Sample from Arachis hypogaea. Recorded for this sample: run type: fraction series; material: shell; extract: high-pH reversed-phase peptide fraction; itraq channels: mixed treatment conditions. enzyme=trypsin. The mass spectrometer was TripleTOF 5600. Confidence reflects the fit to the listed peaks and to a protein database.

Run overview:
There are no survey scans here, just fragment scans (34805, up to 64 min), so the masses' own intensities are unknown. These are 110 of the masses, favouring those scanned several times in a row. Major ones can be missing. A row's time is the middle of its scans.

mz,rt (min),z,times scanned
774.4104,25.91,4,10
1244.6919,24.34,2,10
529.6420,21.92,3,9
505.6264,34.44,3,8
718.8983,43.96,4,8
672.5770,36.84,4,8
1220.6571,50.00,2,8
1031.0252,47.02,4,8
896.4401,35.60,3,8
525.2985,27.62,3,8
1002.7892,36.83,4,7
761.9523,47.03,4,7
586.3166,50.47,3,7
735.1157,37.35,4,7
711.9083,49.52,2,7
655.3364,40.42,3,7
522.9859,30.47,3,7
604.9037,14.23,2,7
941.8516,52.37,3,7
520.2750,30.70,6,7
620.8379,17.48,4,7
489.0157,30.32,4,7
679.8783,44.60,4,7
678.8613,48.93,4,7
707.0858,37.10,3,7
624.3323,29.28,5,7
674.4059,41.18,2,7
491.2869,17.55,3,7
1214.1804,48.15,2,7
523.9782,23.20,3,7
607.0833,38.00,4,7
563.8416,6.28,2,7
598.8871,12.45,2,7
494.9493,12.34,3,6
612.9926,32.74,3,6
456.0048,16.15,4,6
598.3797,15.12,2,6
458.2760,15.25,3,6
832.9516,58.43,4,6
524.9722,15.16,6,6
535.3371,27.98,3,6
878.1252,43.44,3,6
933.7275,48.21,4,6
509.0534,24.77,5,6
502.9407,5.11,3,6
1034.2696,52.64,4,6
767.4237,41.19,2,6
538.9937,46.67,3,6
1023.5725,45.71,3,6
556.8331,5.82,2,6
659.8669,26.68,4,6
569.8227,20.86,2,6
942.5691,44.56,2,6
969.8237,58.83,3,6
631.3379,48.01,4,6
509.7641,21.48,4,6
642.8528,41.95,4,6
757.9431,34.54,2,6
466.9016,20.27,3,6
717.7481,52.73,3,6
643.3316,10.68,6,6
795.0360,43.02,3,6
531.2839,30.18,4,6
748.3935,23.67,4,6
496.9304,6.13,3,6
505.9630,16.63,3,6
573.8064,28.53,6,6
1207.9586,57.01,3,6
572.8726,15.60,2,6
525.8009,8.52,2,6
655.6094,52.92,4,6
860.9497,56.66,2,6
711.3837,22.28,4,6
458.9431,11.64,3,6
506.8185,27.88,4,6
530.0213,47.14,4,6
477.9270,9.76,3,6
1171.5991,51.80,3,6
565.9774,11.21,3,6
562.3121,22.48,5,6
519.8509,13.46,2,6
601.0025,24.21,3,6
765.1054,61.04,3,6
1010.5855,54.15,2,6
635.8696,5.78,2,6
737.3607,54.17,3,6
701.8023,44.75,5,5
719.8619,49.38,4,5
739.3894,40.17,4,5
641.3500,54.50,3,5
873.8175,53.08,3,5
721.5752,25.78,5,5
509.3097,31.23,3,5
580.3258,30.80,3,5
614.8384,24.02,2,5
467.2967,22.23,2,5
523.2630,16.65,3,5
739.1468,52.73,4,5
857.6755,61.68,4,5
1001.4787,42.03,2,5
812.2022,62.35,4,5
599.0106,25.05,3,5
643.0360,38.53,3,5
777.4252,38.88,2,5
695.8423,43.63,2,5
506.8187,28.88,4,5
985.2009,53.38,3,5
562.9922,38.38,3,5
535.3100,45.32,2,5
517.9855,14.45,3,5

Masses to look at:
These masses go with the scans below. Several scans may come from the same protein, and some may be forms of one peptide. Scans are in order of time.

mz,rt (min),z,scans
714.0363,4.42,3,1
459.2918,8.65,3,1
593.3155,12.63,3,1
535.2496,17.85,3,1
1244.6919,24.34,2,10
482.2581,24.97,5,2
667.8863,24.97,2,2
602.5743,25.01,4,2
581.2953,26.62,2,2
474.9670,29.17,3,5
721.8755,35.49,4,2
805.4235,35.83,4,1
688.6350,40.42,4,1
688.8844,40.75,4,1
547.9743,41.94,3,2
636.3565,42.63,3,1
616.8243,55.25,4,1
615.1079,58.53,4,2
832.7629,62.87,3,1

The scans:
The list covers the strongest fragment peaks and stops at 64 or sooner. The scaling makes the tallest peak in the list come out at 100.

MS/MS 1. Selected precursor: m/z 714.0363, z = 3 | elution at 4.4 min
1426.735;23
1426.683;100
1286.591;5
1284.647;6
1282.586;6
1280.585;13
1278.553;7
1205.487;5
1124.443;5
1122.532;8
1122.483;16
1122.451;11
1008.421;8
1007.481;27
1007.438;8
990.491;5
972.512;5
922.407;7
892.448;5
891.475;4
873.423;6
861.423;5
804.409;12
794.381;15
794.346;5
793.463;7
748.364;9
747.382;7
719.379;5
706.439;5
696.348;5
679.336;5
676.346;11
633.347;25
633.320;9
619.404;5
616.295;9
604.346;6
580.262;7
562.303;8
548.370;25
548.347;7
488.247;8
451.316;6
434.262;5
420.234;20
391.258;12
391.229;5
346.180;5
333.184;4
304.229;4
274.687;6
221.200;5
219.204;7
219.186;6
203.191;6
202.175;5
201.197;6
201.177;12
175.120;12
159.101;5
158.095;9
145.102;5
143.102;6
Fragment annotation: y1 +K(itraq8) 451.316, y2 +P 548.370, y2(2+) 274.687, y3 +A 619.404, y4 +S 706.439, y5 +S 793.463, b2 +(itraq8)-QE 562.303, b3 +N 676.346, b4 +A 747.382, b5 +G 804.409, b7 +SV 990.491, b6-H2O 873.423, b7-H2O 972.512
Best candidate: (itraq8)-QENAGSVGDGQSSAPK(itraq8) [99%]
Protein: Protein RETICULATA-RELATED 1 (Ahy_B10g101376, A0A444WZF6)

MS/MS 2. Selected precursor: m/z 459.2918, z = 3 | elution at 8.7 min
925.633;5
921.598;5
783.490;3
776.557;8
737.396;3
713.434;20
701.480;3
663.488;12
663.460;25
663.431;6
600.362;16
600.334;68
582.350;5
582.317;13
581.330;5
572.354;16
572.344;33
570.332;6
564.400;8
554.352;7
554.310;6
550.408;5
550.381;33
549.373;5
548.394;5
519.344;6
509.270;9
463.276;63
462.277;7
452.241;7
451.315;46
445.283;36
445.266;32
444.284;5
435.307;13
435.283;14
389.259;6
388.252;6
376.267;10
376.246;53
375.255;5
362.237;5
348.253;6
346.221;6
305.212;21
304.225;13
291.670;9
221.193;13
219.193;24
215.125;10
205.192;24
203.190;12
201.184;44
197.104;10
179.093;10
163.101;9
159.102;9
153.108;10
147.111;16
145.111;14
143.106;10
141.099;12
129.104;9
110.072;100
Fragment annotation: y1 +K(itraq8) 451.315, y2 +V 550.381, y3 +L 663.460, y4 +I 776.557, b1 +(itraq8)-A 376.246, b2 +S 463.276, b3 +H 600.334, b2-H2O 445.266, b3-H2O 582.317, b3-H2O(2+) 291.670, a1 348.253, a2 435.283, a3 572.344, immonium H 110.072
Best candidate: (itraq8)-ASHILVK(itraq8) [90%]
Protein: Peptidyl-prolyl cis-trans isomerase (Ahy_B05g079179, A0A444Z949)

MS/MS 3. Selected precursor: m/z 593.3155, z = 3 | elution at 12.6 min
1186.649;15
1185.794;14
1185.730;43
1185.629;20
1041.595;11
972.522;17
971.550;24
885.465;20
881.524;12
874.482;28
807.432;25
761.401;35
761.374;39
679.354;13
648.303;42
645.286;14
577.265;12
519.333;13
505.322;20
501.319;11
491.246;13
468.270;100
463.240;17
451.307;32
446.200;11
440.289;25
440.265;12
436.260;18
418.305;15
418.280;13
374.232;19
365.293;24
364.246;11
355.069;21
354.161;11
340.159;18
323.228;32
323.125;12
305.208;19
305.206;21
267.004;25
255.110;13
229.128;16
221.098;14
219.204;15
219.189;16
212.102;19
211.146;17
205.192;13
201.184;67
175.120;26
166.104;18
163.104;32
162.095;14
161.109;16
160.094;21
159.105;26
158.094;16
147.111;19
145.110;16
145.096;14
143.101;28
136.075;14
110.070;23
Fragment annotation: y1 +R 175.120, y5 577.265, y6 +A 648.303, y7 +I 761.401, y8 +L 874.482, b1 +(itraq8)-Y 468.270, b4 +PNQ 807.432, y1-NH3 158.094, y4-NH3 446.200, a1 440.289, immonium Y 136.075
Best candidate: (itraq8)-YPNQPLIANSNSR [95%]
Protein: Calmodulin-binding protein 60 B (Ahy_B01g055097, A0A445AV84)

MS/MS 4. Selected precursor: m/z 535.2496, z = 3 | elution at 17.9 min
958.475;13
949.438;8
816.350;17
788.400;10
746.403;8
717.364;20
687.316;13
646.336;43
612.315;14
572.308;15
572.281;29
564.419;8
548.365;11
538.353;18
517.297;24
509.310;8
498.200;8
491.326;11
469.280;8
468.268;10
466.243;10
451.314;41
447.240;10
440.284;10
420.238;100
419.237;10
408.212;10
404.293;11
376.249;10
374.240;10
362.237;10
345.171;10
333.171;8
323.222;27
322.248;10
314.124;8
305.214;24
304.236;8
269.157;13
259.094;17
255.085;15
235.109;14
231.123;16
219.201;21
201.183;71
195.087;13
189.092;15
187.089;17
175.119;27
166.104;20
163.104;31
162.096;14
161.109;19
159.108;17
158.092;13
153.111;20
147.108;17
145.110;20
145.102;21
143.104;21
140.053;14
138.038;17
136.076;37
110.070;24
Fragment annotation: y1 +R 175.119, y4 +FYS 572.281, y5 +D 687.316, y6 +E 816.350, b1 +(itraq8)-D 420.238, b2 +P 517.297, b3 +E 646.336, b4 +A 717.364, b5 +A 788.400, y1-NH3 158.092, immonium Y 136.076, cleaved tag 305.214
Best candidate: (itraq8)-DPEAAEDFYSR [99%]
Protein: Uncharacterized protein (Ahy_A09g042988, A0A445BH91)

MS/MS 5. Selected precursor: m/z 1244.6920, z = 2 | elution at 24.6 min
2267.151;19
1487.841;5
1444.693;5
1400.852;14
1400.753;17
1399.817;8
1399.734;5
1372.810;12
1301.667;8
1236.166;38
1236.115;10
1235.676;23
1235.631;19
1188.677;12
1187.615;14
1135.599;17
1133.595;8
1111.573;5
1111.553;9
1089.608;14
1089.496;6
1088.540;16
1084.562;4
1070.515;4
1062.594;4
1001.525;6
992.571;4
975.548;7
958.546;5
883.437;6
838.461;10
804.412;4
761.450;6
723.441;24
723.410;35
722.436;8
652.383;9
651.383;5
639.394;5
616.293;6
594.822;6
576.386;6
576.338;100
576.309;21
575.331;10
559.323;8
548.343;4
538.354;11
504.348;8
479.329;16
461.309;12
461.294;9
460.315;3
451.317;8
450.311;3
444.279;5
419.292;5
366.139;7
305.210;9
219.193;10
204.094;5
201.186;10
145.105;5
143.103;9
Fragment annotation: no assignments
Best candidate: not identified

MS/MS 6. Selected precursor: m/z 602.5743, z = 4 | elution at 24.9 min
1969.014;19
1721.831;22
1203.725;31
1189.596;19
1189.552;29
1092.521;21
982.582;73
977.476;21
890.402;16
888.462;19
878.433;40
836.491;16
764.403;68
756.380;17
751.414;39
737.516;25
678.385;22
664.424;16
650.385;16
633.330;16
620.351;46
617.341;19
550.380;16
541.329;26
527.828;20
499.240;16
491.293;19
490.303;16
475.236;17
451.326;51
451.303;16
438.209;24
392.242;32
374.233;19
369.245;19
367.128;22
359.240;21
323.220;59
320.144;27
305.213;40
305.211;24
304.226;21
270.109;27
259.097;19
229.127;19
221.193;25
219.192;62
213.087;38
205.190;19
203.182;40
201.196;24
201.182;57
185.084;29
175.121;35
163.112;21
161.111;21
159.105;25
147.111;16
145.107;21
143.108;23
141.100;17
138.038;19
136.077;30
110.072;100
Fragment annotation: y1 +R 175.121, y3 +LA 359.240, y6 +FEE 764.403, y7 +N 878.433, y9 +DV 1092.521, y10 +P 1189.596, b1 +(itraq8)-K(itraq8) 737.516, b3 +MN 982.582, b4(2+) +V 541.329, y2-NH3 229.127, immonium H 110.072, cleaved tag 305.213
Best candidate: (itraq8)-K(itraq8)MNVHPDVNFEELAR [99%]
Protein: AAA+ ATPase domain-containing protein (Ahy_B06g081011, A0A444YJW3)

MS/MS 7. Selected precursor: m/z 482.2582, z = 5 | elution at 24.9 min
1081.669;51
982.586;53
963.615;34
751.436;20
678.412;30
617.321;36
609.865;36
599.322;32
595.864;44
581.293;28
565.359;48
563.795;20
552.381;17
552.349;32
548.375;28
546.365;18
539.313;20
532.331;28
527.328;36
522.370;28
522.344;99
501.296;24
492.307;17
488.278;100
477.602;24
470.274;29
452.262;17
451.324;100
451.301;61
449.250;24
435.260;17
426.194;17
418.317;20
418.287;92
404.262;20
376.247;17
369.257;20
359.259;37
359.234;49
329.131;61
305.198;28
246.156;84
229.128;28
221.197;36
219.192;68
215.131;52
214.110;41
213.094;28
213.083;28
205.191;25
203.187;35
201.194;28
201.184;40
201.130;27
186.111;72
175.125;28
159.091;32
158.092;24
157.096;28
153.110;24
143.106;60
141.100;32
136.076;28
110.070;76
Fragment annotation: y2 +AR 246.156, y3 +L 359.234, y4 +E 488.278, y5 +E 617.321, b1(2+) +(itraq8)-K(itraq8) 369.257, b3 +MN 982.586, b4 +V 1081.669, b5(2+) +H 609.865, b7(3+) +PD 477.602, y1-NH3 158.092, y2-NH3 229.128, y4-H2O 470.274, b4-H2O(2+) 532.331, internal-PDVN 426.194, immonium H 110.070
Best candidate: (itraq8)-K(itraq8)MNVHPDVNFEELAR [99%]
Protein: AAA+ ATPase domain-containing protein (Ahy_B06g081011, A0A444YJW3)

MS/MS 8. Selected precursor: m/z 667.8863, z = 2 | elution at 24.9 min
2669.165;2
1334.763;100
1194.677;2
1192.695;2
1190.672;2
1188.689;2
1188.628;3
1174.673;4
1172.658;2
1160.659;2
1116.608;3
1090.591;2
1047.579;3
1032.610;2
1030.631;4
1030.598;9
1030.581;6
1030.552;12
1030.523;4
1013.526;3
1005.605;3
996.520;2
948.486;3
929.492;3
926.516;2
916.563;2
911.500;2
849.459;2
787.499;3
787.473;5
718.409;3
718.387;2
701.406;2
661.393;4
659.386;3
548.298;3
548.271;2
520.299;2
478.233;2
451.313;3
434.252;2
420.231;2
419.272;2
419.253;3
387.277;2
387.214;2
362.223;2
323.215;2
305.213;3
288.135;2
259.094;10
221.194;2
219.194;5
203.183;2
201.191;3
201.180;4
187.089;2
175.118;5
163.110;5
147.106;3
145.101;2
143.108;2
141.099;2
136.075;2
Fragment annotation: y1 +R 175.118, y3 +VI 387.277, y7 787.473, b1 +(itraq8)-N 419.253, b2 +E 548.298, b3 +I 661.393, b4 +G 718.409, b5 +M 849.459, b7 +VV 1047.579, b8 +I 1160.659, b7-NH3 1030.552, a2 520.299, precursor-NH3(2+) 659.386, cleaved tag 305.213
Best candidate: (itraq8)-NEIGMVVIR [99%]
Protein: Small nuclear ribonucleoprotein G (Ahy_A10g047164, A0A445B1U5)

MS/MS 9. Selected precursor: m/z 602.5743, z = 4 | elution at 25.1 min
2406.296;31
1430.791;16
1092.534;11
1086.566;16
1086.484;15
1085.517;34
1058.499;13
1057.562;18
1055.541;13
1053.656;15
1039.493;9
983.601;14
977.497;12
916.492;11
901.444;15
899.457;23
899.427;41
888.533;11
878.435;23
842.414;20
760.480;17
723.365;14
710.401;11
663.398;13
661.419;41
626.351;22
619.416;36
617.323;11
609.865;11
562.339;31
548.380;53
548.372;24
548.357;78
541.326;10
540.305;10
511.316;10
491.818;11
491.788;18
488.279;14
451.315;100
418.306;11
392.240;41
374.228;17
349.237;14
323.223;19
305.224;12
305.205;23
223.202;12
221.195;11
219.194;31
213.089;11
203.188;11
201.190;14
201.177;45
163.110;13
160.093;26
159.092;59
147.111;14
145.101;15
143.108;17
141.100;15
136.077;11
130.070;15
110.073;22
Same precursor as scan 6 and at about the same time. Recurring here: scan 6's b4(2+), y7 and y9.
Fragment annotation: y4 488.279, y5 +E 617.323, y7 +NF 878.435, y8 +V 977.497, y9 +D 1092.534, b4(2+) 541.326, b5(2+) +H 609.865, b7 +PD 1430.791, immonium H 110.073
Best candidate: (itraq8)-K(itraq8)MNVHPDVNFEELAR [90%]
Protein: AAA+ ATPase domain-containing protein (Ahy_B06g081011, A0A444YJW3)

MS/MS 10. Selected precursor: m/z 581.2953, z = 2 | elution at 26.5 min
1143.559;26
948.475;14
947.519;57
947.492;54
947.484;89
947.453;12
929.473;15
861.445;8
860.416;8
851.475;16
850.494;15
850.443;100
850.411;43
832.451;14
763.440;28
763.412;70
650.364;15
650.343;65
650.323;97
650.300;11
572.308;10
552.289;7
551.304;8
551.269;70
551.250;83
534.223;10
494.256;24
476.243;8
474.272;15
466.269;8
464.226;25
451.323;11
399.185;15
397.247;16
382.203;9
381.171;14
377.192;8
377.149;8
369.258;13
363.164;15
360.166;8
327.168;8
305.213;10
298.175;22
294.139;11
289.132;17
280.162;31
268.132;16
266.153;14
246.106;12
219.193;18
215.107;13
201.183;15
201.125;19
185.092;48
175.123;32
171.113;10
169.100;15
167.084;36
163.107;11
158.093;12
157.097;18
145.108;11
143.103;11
Fragment annotation: y3 +AMR 377.192, y4 +S 464.226, y5 +S 551.269, y6 +V 650.323, y7 +L 763.412, y7(2+) 382.203, y8 +S 850.443, y9 +P 947.492, b2 +(ac)-AT 215.107, b4 +PS 399.185, y1-NH3 158.093, y2-NH3 289.132, y3-NH3 360.166, y5-NH3 534.223, y9-H2O 929.473, b3-H2O 294.139, b4-H2O 381.171, b5-H2O 494.256, internal-SSA 246.106, internal-PSL-H2O 280.162, internal-PSL 298.175, internal-SSAM 377.149
Best candidate: (ac)-ATPSLVSSAMR [99%]
Protein: Secoisolariciresinol dehydrogenase (Ahy_A08g040601, A0A445BZQ3)

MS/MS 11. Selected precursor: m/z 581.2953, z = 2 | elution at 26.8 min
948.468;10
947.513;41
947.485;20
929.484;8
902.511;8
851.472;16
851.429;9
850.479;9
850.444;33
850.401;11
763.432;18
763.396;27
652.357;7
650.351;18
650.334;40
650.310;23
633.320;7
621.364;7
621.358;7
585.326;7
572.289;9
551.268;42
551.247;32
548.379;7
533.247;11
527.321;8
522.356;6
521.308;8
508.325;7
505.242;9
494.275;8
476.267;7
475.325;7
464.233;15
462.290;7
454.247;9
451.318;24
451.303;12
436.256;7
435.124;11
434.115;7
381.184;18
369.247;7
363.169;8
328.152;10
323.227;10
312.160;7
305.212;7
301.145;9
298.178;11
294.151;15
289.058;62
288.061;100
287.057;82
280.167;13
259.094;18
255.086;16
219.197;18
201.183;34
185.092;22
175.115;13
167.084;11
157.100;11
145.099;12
Same precursor as scan 10 and at about the same time. Shared peaks include scan 10's y4, y5, y6, y8 and y9.
Fragment annotation: y4 464.233, y5 +S 551.268, y6 +V 650.334, y7 +L 763.432, y8 +S 850.444, y9 +P 947.485, b3 +(ac)-ATP 312.160, y5-H2O 533.247, y6-NH3 633.320, y9-H2O 929.484, b3-H2O 294.151, b4-H2O 381.184, b5-H2O 494.275, precursor-H2O(2+) 572.289
Best candidate: (ac)-ATPSLVSSAMR [99%]
Protein: Secoisolariciresinol dehydrogenase (Ahy_A08g040601, A0A445BZQ3)

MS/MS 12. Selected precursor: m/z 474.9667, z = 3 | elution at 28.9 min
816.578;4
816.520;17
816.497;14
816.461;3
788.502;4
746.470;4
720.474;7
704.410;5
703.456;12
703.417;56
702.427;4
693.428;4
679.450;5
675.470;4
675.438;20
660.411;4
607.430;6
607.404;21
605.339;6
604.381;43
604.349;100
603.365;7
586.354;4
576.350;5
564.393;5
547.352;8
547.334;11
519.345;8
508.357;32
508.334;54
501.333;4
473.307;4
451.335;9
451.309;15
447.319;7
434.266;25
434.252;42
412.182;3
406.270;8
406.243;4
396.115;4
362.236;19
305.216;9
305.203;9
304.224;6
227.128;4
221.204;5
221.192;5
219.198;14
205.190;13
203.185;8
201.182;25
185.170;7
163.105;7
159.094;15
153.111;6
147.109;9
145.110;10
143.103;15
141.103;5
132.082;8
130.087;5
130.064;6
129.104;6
Fragment annotation: y1 +K(itraq8) 451.309, y2 +G 508.334, y3 +V 607.404, y4 +L 720.474, b1 +(itraq8)-E 434.252, b2 +L 547.334, b3 +G 604.349, b4 +V 703.417, b5 +L 816.497, y4-NH3 703.456, b3-H2O 586.354, a2 519.345
Best candidate: (itraq8)-ELGVLVGK(itraq8) [80%]
Protein: alanine--glyoxylate transaminase (Ahy_B03g063470, A0A444ZX92), if the peptide is right

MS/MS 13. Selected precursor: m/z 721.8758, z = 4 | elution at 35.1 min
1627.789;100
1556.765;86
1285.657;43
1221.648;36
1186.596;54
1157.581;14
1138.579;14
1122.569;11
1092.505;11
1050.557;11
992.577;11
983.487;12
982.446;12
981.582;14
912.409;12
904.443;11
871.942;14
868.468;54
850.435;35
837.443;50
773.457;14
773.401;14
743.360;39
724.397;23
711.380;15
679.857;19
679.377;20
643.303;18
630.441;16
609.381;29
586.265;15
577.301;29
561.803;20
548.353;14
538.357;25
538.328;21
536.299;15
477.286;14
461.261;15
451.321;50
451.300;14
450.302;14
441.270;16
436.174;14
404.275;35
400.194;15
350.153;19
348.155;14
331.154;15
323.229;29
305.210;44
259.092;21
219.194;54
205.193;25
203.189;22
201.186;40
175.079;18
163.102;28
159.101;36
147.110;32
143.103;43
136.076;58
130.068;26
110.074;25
Fragment annotation: y1 +K(itraq8) 451.321, y2 +S 538.357, y3 +A 609.381, y6 +GSD 868.468, b5 837.443, b8 +PHD 1186.596, b9 +V 1285.657, b11(2+) +AE 743.360, b12 +A 1556.765, b13 +A 1627.789, b19(2+) 1138.579, b9-CH4SO 1221.648, immonium H 110.074, immonium Y 136.076, cleaved tag 305.210
Best candidate: (itraq8)-GTNLM(ox)PHDVAEAALYLGSDASK(itraq8) [90%]
Protein: Secoisolariciresinol dehydrogenase (Ahy_A08g040601, A0A445BZQ3)

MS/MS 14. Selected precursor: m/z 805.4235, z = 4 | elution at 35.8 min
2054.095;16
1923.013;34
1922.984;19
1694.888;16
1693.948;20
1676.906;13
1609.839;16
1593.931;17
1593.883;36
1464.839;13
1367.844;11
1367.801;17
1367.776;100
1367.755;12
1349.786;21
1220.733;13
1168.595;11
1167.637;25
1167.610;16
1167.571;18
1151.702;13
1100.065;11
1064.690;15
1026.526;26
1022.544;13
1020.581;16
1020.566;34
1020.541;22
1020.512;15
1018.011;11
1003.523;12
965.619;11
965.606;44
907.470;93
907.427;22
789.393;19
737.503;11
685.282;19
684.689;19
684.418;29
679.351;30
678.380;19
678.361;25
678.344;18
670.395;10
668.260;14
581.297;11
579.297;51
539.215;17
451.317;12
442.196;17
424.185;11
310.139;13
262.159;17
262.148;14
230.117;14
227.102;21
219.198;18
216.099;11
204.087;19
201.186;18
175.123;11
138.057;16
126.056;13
Fragment annotation: y2 +SR 262.148, y5 +SMV 579.297, y6 +V 678.361, y8 +TQ 907.470, y9 +L 1020.541, y10 +F 1167.610, b1 +(itraq8)-K(itraq8) 737.503, b3 +LD 965.619, b4 +V 1064.690, b5 +S 1151.702, b7 +SE 1367.801, b8 +P 1464.839, b9 +E 1593.883, b12 +TNN 1923.013, b13(2+) +E 1026.526, b14(2+) +F 1100.065, y7-NH3 789.393, y9-NH3 1003.523, b6-H2O 1220.733, b7-H2O 1349.786, b10-H2O 1676.906, b13-NH3(2+) 1018.011, precursor(2+) 1609.839
Best candidate: (itraq8)-K(itraq8)LDVSSEPETNNEFLTQVSMVSR [99%]
Protein: non-specific protein-tyrosine kinase (DS421_19g668730, A0A6B9VEA7)

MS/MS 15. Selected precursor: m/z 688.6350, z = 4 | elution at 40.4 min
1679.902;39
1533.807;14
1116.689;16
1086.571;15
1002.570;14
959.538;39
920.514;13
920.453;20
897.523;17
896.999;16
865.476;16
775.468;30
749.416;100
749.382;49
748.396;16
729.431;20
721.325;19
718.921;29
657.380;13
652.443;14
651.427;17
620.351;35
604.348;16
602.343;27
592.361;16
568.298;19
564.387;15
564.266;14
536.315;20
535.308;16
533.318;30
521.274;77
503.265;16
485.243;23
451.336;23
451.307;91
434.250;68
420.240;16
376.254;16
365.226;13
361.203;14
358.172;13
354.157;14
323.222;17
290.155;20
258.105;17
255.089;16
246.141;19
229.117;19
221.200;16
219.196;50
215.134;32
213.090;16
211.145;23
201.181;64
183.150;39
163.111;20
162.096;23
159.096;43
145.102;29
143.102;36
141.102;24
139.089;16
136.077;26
Fragment annotation: y1 +K(itraq8) 451.307, y2 +L 564.387, y3 +S 651.427, y8 1116.689, y12 1679.902, y13(2+) +L 896.999, b1 +(itraq8)-E 434.250, b2 +S 521.274, b3 +V 620.351, b4 +E 749.382, b6 +PL 959.538, b2-H2O 503.265, b3-H2O 602.343, a3 592.361, immonium Y 136.077
Best candidate: (itraq8)-ESVEPLLEDYRPPGITSLK(itraq8) [90%]
Protein: Synaptotagmin (Ahy_A02g005277, A0A445E687)

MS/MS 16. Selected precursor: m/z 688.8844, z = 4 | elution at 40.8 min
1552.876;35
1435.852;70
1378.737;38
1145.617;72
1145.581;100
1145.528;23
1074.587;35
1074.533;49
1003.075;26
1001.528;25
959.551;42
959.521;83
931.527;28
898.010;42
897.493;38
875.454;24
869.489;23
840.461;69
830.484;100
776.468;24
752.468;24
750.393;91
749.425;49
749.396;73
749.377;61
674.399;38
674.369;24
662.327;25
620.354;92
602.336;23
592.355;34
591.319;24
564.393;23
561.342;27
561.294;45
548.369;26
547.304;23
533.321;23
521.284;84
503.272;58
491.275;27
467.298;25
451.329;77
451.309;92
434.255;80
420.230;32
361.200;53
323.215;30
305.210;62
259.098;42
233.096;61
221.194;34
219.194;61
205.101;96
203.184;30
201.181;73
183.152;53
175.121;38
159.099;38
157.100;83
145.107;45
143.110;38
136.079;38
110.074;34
Fragment annotation: y1 +K(itraq8) 451.309, y2 +L 564.393, y4 +TS 752.468, y10 1435.852, y12(2+) +ED 840.461, b1 +(itraq8)-E 434.255, b2 +S 521.284, b3 +V 620.354, b4 +E 749.396, b6 +PL 959.521, b2-H2O 503.272, b3-H2O 602.336, a3 592.355, cleaved tag 305.210, b4 M+1 750.393
Best candidate: (itraq8)-ESVEPLLEDYRPPGITSLK(itraq8) via the M+1 peak [40%]
Protein: Synaptotagmin (Ahy_A02g005277, A0A445E687), if the peptide is right

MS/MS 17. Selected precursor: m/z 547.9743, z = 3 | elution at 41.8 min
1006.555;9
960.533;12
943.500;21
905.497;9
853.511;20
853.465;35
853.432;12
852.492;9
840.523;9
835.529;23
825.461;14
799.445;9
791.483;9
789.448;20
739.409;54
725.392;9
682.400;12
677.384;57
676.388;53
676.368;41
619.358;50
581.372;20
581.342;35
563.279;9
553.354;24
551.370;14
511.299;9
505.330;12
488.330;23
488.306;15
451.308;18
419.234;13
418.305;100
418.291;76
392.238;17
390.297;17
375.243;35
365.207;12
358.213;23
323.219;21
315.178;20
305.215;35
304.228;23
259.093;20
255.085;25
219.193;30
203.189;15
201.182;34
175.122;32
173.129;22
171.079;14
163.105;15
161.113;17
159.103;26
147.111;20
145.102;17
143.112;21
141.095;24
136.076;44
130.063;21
Fragment annotation: y1 +R 175.122, y5 619.358, y6 +G 676.388, y9 +GNL 960.533, b1 +(itraq8)-L 418.291, b2 +Y 581.372, b3 +T 682.400, b5 +GN 853.465, y3-NH3 358.213, y9-NH3 943.500, b7-NH3 1006.555, a1 390.297, a2 553.354, immonium Y 136.076, cleaved tag 305.215
Best candidate: (itraq8)-LYTGNLGMISLR [98%]
Protein: alanine--glyoxylate transaminase (Ahy_B03g063470, A0A444ZX92)

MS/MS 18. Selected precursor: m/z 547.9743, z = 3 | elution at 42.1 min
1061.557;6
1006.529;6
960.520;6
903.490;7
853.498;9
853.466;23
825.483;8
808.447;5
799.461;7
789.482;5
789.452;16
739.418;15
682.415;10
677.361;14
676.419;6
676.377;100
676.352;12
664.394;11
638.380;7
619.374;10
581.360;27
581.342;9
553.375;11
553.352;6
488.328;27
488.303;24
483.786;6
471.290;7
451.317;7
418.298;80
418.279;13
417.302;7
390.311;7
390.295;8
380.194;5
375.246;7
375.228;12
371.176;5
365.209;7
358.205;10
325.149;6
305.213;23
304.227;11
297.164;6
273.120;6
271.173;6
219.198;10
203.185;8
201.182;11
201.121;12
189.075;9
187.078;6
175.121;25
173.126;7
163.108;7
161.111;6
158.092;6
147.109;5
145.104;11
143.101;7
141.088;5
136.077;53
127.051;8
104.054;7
The same precursor as scan 17 and at about the same time. The peaks in common include scan 17's b1, b2, b3, b5, y1, y6 and y9.
Fragment annotation: y1 +R 175.121, y3 +SL 375.228, y4 +I 488.328, y6 +GM 676.377, y7 +L 789.452, y8 +N 903.490, y9 +G 960.520, y10 +T 1061.557, b1 +(itraq8)-L 418.298, b2 +Y 581.360, b3 +T 682.415, b4 +G 739.418, b5 +N 853.466, y1-NH3 158.092, y2-NH3 271.173, y3-NH3 358.205, y4-NH3 471.290, b3-H2O 664.394, b7-NH3 1006.529, a1 390.295, a2 553.375, internal-IS-CO 173.126, internal-IS 201.121, internal-TGN 273.120, immonium M 104.054, immonium Y 136.077, cleaved tag 305.213
Best candidate: (itraq8)-LYTGNLGMISLR [99%]
Protein: alanine--glyoxylate transaminase (Ahy_B03g063470, A0A444ZX92)

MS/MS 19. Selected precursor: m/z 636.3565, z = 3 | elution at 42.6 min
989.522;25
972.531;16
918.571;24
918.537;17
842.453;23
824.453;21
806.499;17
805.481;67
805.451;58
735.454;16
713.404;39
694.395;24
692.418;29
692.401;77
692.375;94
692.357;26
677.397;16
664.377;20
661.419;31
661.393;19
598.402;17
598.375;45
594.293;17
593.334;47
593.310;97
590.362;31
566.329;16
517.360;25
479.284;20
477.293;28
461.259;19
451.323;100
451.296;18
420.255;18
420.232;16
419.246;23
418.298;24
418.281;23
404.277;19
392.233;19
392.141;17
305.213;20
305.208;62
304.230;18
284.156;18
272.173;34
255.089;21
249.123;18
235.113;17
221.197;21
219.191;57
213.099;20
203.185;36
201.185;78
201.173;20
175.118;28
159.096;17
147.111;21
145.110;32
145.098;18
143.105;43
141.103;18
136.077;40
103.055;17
Fragment annotation: y1 +K(itraq8) 451.323, y3 +DF 713.404, y4 +E 842.453, y5 +F 989.522, b2 +(itraq8)-SS 479.284, b3 +N 593.310, b4 +V 692.375, b5 +L 805.481, b6 +I 918.571, y4-H2O 824.453, b2-H2O 461.259, internal-FED 392.141, cleaved tag 305.213
Best candidate: (itraq8)-SSNVLIFEDFK(itraq8) [99%]
Protein: non-specific protein-tyrosine kinase (DS421_19g668730, A0A6B9VEA7)

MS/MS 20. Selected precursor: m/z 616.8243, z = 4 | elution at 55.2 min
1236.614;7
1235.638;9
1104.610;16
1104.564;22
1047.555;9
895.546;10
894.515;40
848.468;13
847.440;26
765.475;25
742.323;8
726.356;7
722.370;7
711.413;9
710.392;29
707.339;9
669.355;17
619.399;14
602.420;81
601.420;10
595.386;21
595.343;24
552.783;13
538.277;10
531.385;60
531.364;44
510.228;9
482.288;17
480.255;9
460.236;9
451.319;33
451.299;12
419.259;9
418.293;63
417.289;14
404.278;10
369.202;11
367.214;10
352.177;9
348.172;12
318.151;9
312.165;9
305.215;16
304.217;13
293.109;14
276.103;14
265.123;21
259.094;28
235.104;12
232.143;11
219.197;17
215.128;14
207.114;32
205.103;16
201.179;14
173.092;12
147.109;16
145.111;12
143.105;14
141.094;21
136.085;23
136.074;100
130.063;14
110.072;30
Fragment annotation: y2 +GR 232.143, y3 +H 369.202, y4 +L 482.288, y6 +DI 710.392, y7 +H 847.440, y9 +SL 1047.555, y10 +G 1104.610, y11 +M 1235.638, b1 +(itraq8)-L 418.293, b2 +L 531.385, b3 +A 602.420, b4 +Y 765.475, b5 +E 894.515, y3-NH3 352.177, internal-AT 173.092, internal-MGS 276.103, immonium H 110.072, immonium Y 136.074, cleaved tag 305.215
Best candidate: (itraq8)-LLAYEYATMGSLHDILHGR [99%]
Protein: non-specific protein-tyrosine kinase (DS421_19g668730, A0A6B9VEA7)

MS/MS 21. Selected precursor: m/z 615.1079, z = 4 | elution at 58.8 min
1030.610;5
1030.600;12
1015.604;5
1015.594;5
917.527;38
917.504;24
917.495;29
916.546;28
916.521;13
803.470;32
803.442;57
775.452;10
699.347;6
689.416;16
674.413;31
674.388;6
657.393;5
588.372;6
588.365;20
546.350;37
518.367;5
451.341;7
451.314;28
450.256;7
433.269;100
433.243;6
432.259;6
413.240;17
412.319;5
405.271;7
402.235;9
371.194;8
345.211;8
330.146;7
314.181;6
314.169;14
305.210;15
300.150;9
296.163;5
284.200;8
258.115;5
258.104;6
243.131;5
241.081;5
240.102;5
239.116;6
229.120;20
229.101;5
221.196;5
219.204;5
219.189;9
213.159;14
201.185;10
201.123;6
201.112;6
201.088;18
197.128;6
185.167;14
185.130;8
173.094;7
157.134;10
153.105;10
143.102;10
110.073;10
Fragment annotation: y1 +K(itraq8) 451.314, y2 +H 588.372, y3 +T 689.416, y3(2+) 345.211, y5 +PM 917.527, y6 +L 1030.600, y9(2+) +AIV 657.393, b1 +(itraq8)-Q 433.269, b2 +I 546.350, b3 +Q 674.413, b4 +E 803.470, b5 +L 916.546, b6 +V 1015.604, y4-NH3 803.442, y5-H2O(2+) 450.256, a1 405.271, a2 518.367, a4 775.452, internal-EA 201.088, internal-LV 213.159, internal-PM 229.101, internal-EL 243.131, internal-EAI 314.169, internal-PMT 330.146, internal-LVEA 413.240, immonium H 110.073, cleaved tag 305.210
Best candidate: (itraq8)-QIQELVEAIVLPMTHK(itraq8) [99%]
Protein: AAA+ ATPase domain-containing protein (Ahy_B06g081011, A0A444YJW3)

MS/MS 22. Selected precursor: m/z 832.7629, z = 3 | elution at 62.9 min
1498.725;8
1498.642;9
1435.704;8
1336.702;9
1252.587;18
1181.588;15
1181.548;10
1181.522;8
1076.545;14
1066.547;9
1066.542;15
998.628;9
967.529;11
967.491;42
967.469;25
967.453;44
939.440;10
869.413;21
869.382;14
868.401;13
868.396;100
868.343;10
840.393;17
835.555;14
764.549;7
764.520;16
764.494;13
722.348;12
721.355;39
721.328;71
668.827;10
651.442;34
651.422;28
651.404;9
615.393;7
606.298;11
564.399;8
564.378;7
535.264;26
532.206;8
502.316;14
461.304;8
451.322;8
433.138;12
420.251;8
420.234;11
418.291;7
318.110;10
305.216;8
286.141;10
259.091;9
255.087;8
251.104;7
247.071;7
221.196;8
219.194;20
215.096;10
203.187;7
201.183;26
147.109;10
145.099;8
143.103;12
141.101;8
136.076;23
Fragment annotation: y2 +K(itraq8)L 564.399, y3 +S 651.442, y4 +I 764.520, y5 +A 835.555, y6 +Y 998.628, b1 +(itraq8)-D 420.234, b2 +D 535.264, b3 +A 606.298, b4 +D 721.328, b5 +F 868.401, b6 +V 967.469, b7 +V 1066.542, b8 +D 1181.548, b9 +A 1252.587, b11 +MD 1498.642, internal-DAM 318.110, internal-DAMD 433.138, immonium Y 136.076
Best candidate: (itraq8)-DDADFVVDAMDYAISK(itraq8)L [99%]
Protein: alanine--glyoxylate transaminase (Ahy_B03g063470, A0A444ZX92)

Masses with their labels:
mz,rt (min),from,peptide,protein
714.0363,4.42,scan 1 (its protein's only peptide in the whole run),(itraq8)-QENAGSVGDGQSSAPK(itraq8),Protein RETICULATA-RELATED 1 (A0A444WZF6) (rests on one peptide)
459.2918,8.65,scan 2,(itraq8)-ASHILVK(itraq8),Peptidyl-prolyl cis-trans isomerase (A0A444Z949)
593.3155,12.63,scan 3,(itraq8)-YPNQPLIANSNSR,Calmodulin-binding protein 60 B (A0A445AV84)
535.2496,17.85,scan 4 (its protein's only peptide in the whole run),(itraq8)-DPEAAEDFYSR,Uncharacterized protein (A0A445BH91) (rests on one peptide)
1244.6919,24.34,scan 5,not assigned,-
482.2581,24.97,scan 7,(itraq8)-K(itraq8)MNVHPDVNFEELAR,AAA+ ATPase domain-containing protein (A0A444YJW3)
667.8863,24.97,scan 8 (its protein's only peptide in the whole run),(itraq8)-NEIGMVVIR,Small nuclear ribonucleoprotein G (A0A445B1U5) (rests on one peptide)
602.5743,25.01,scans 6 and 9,(itraq8)-K(itraq8)MNVHPDVNFEELAR,AAA+ ATPase domain-containing protein (A0A444YJW3)
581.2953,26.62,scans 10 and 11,(ac)-ATPSLVSSAMR,Secoisolariciresinol dehydrogenase (A0A445BZQ3)
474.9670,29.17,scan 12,(itraq8)-ELGVLVGK(itraq8) (uncertain),"alanine--glyoxylate transaminase (A0A444ZX92), if the peptide is right"
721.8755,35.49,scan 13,(itraq8)-GTNLM(ox)PHDVAEAALYLGSDASK(itraq8),Secoisolariciresinol dehydrogenase (A0A445BZQ3)
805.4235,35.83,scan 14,(itraq8)-K(itraq8)LDVSSEPETNNEFLTQVSMVSR,non-specific protein-tyrosine kinase (A0A6B9VEA7)
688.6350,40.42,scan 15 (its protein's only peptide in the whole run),(itraq8)-ESVEPLLEDYRPPGITSLK(itraq8),Synaptotagmin (A0A445E687) (rests on one peptide)
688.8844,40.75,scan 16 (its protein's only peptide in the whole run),(itraq8)-ESVEPLLEDYRPPGITSLK(itraq8) via the M+1 peak (only a guess),"Synaptotagmin (A0A445E687), if the peptide is right (rests on one peptide)"
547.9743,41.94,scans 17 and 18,(itraq8)-LYTGNLGMISLR,alanine--glyoxylate transaminase (A0A444ZX92)
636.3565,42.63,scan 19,(itraq8)-SSNVLIFEDFK(itraq8),non-specific protein-tyrosine kinase (A0A6B9VEA7)
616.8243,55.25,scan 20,(itraq8)-LLAYEYATMGSLHDILHGR,non-specific protein-tyrosine kinase (A0A6B9VEA7)
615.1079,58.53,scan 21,(itraq8)-QIQELVEAIVLPMTHK(itraq8),AAA+ ATPase domain-containing protein (A0A444YJW3)
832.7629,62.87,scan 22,(itraq8)-DDADFVVDAMDYAISK(itraq8)L,alanine--glyoxylate transaminase (A0A444ZX92)

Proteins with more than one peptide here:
- Scans 6, 7, 9 and 21: 2 peptides of AAA+ ATPase domain-containing protein (Ahy_B06g081011, A0A444YJW3). These scans cover residues 194-209 and 372-386 of its 439 residues.
- Scans 10, 11 and 13: 2 peptides of Secoisolariciresinol dehydrogenase (Ahy_A08g040601, A0A445BZQ3). These scans cover residues 2-12 and 223-244 of its 271 residues.
- Scans 14, 19 and 20: 3 peptides of non-specific protein-tyrosine kinase (DS421_19g668730, A0A6B9VEA7). These scans cover residues 100-122, 142-160 and 206-216 of its 363 residues.
- Scans 17, 18 and 22: 2 peptides of alanine--glyoxylate transaminase (Ahy_B03g063470, A0A444ZX92). These scans cover residues 178-189 and 462-478 of its 478 residues. Scan 12 may belong here too.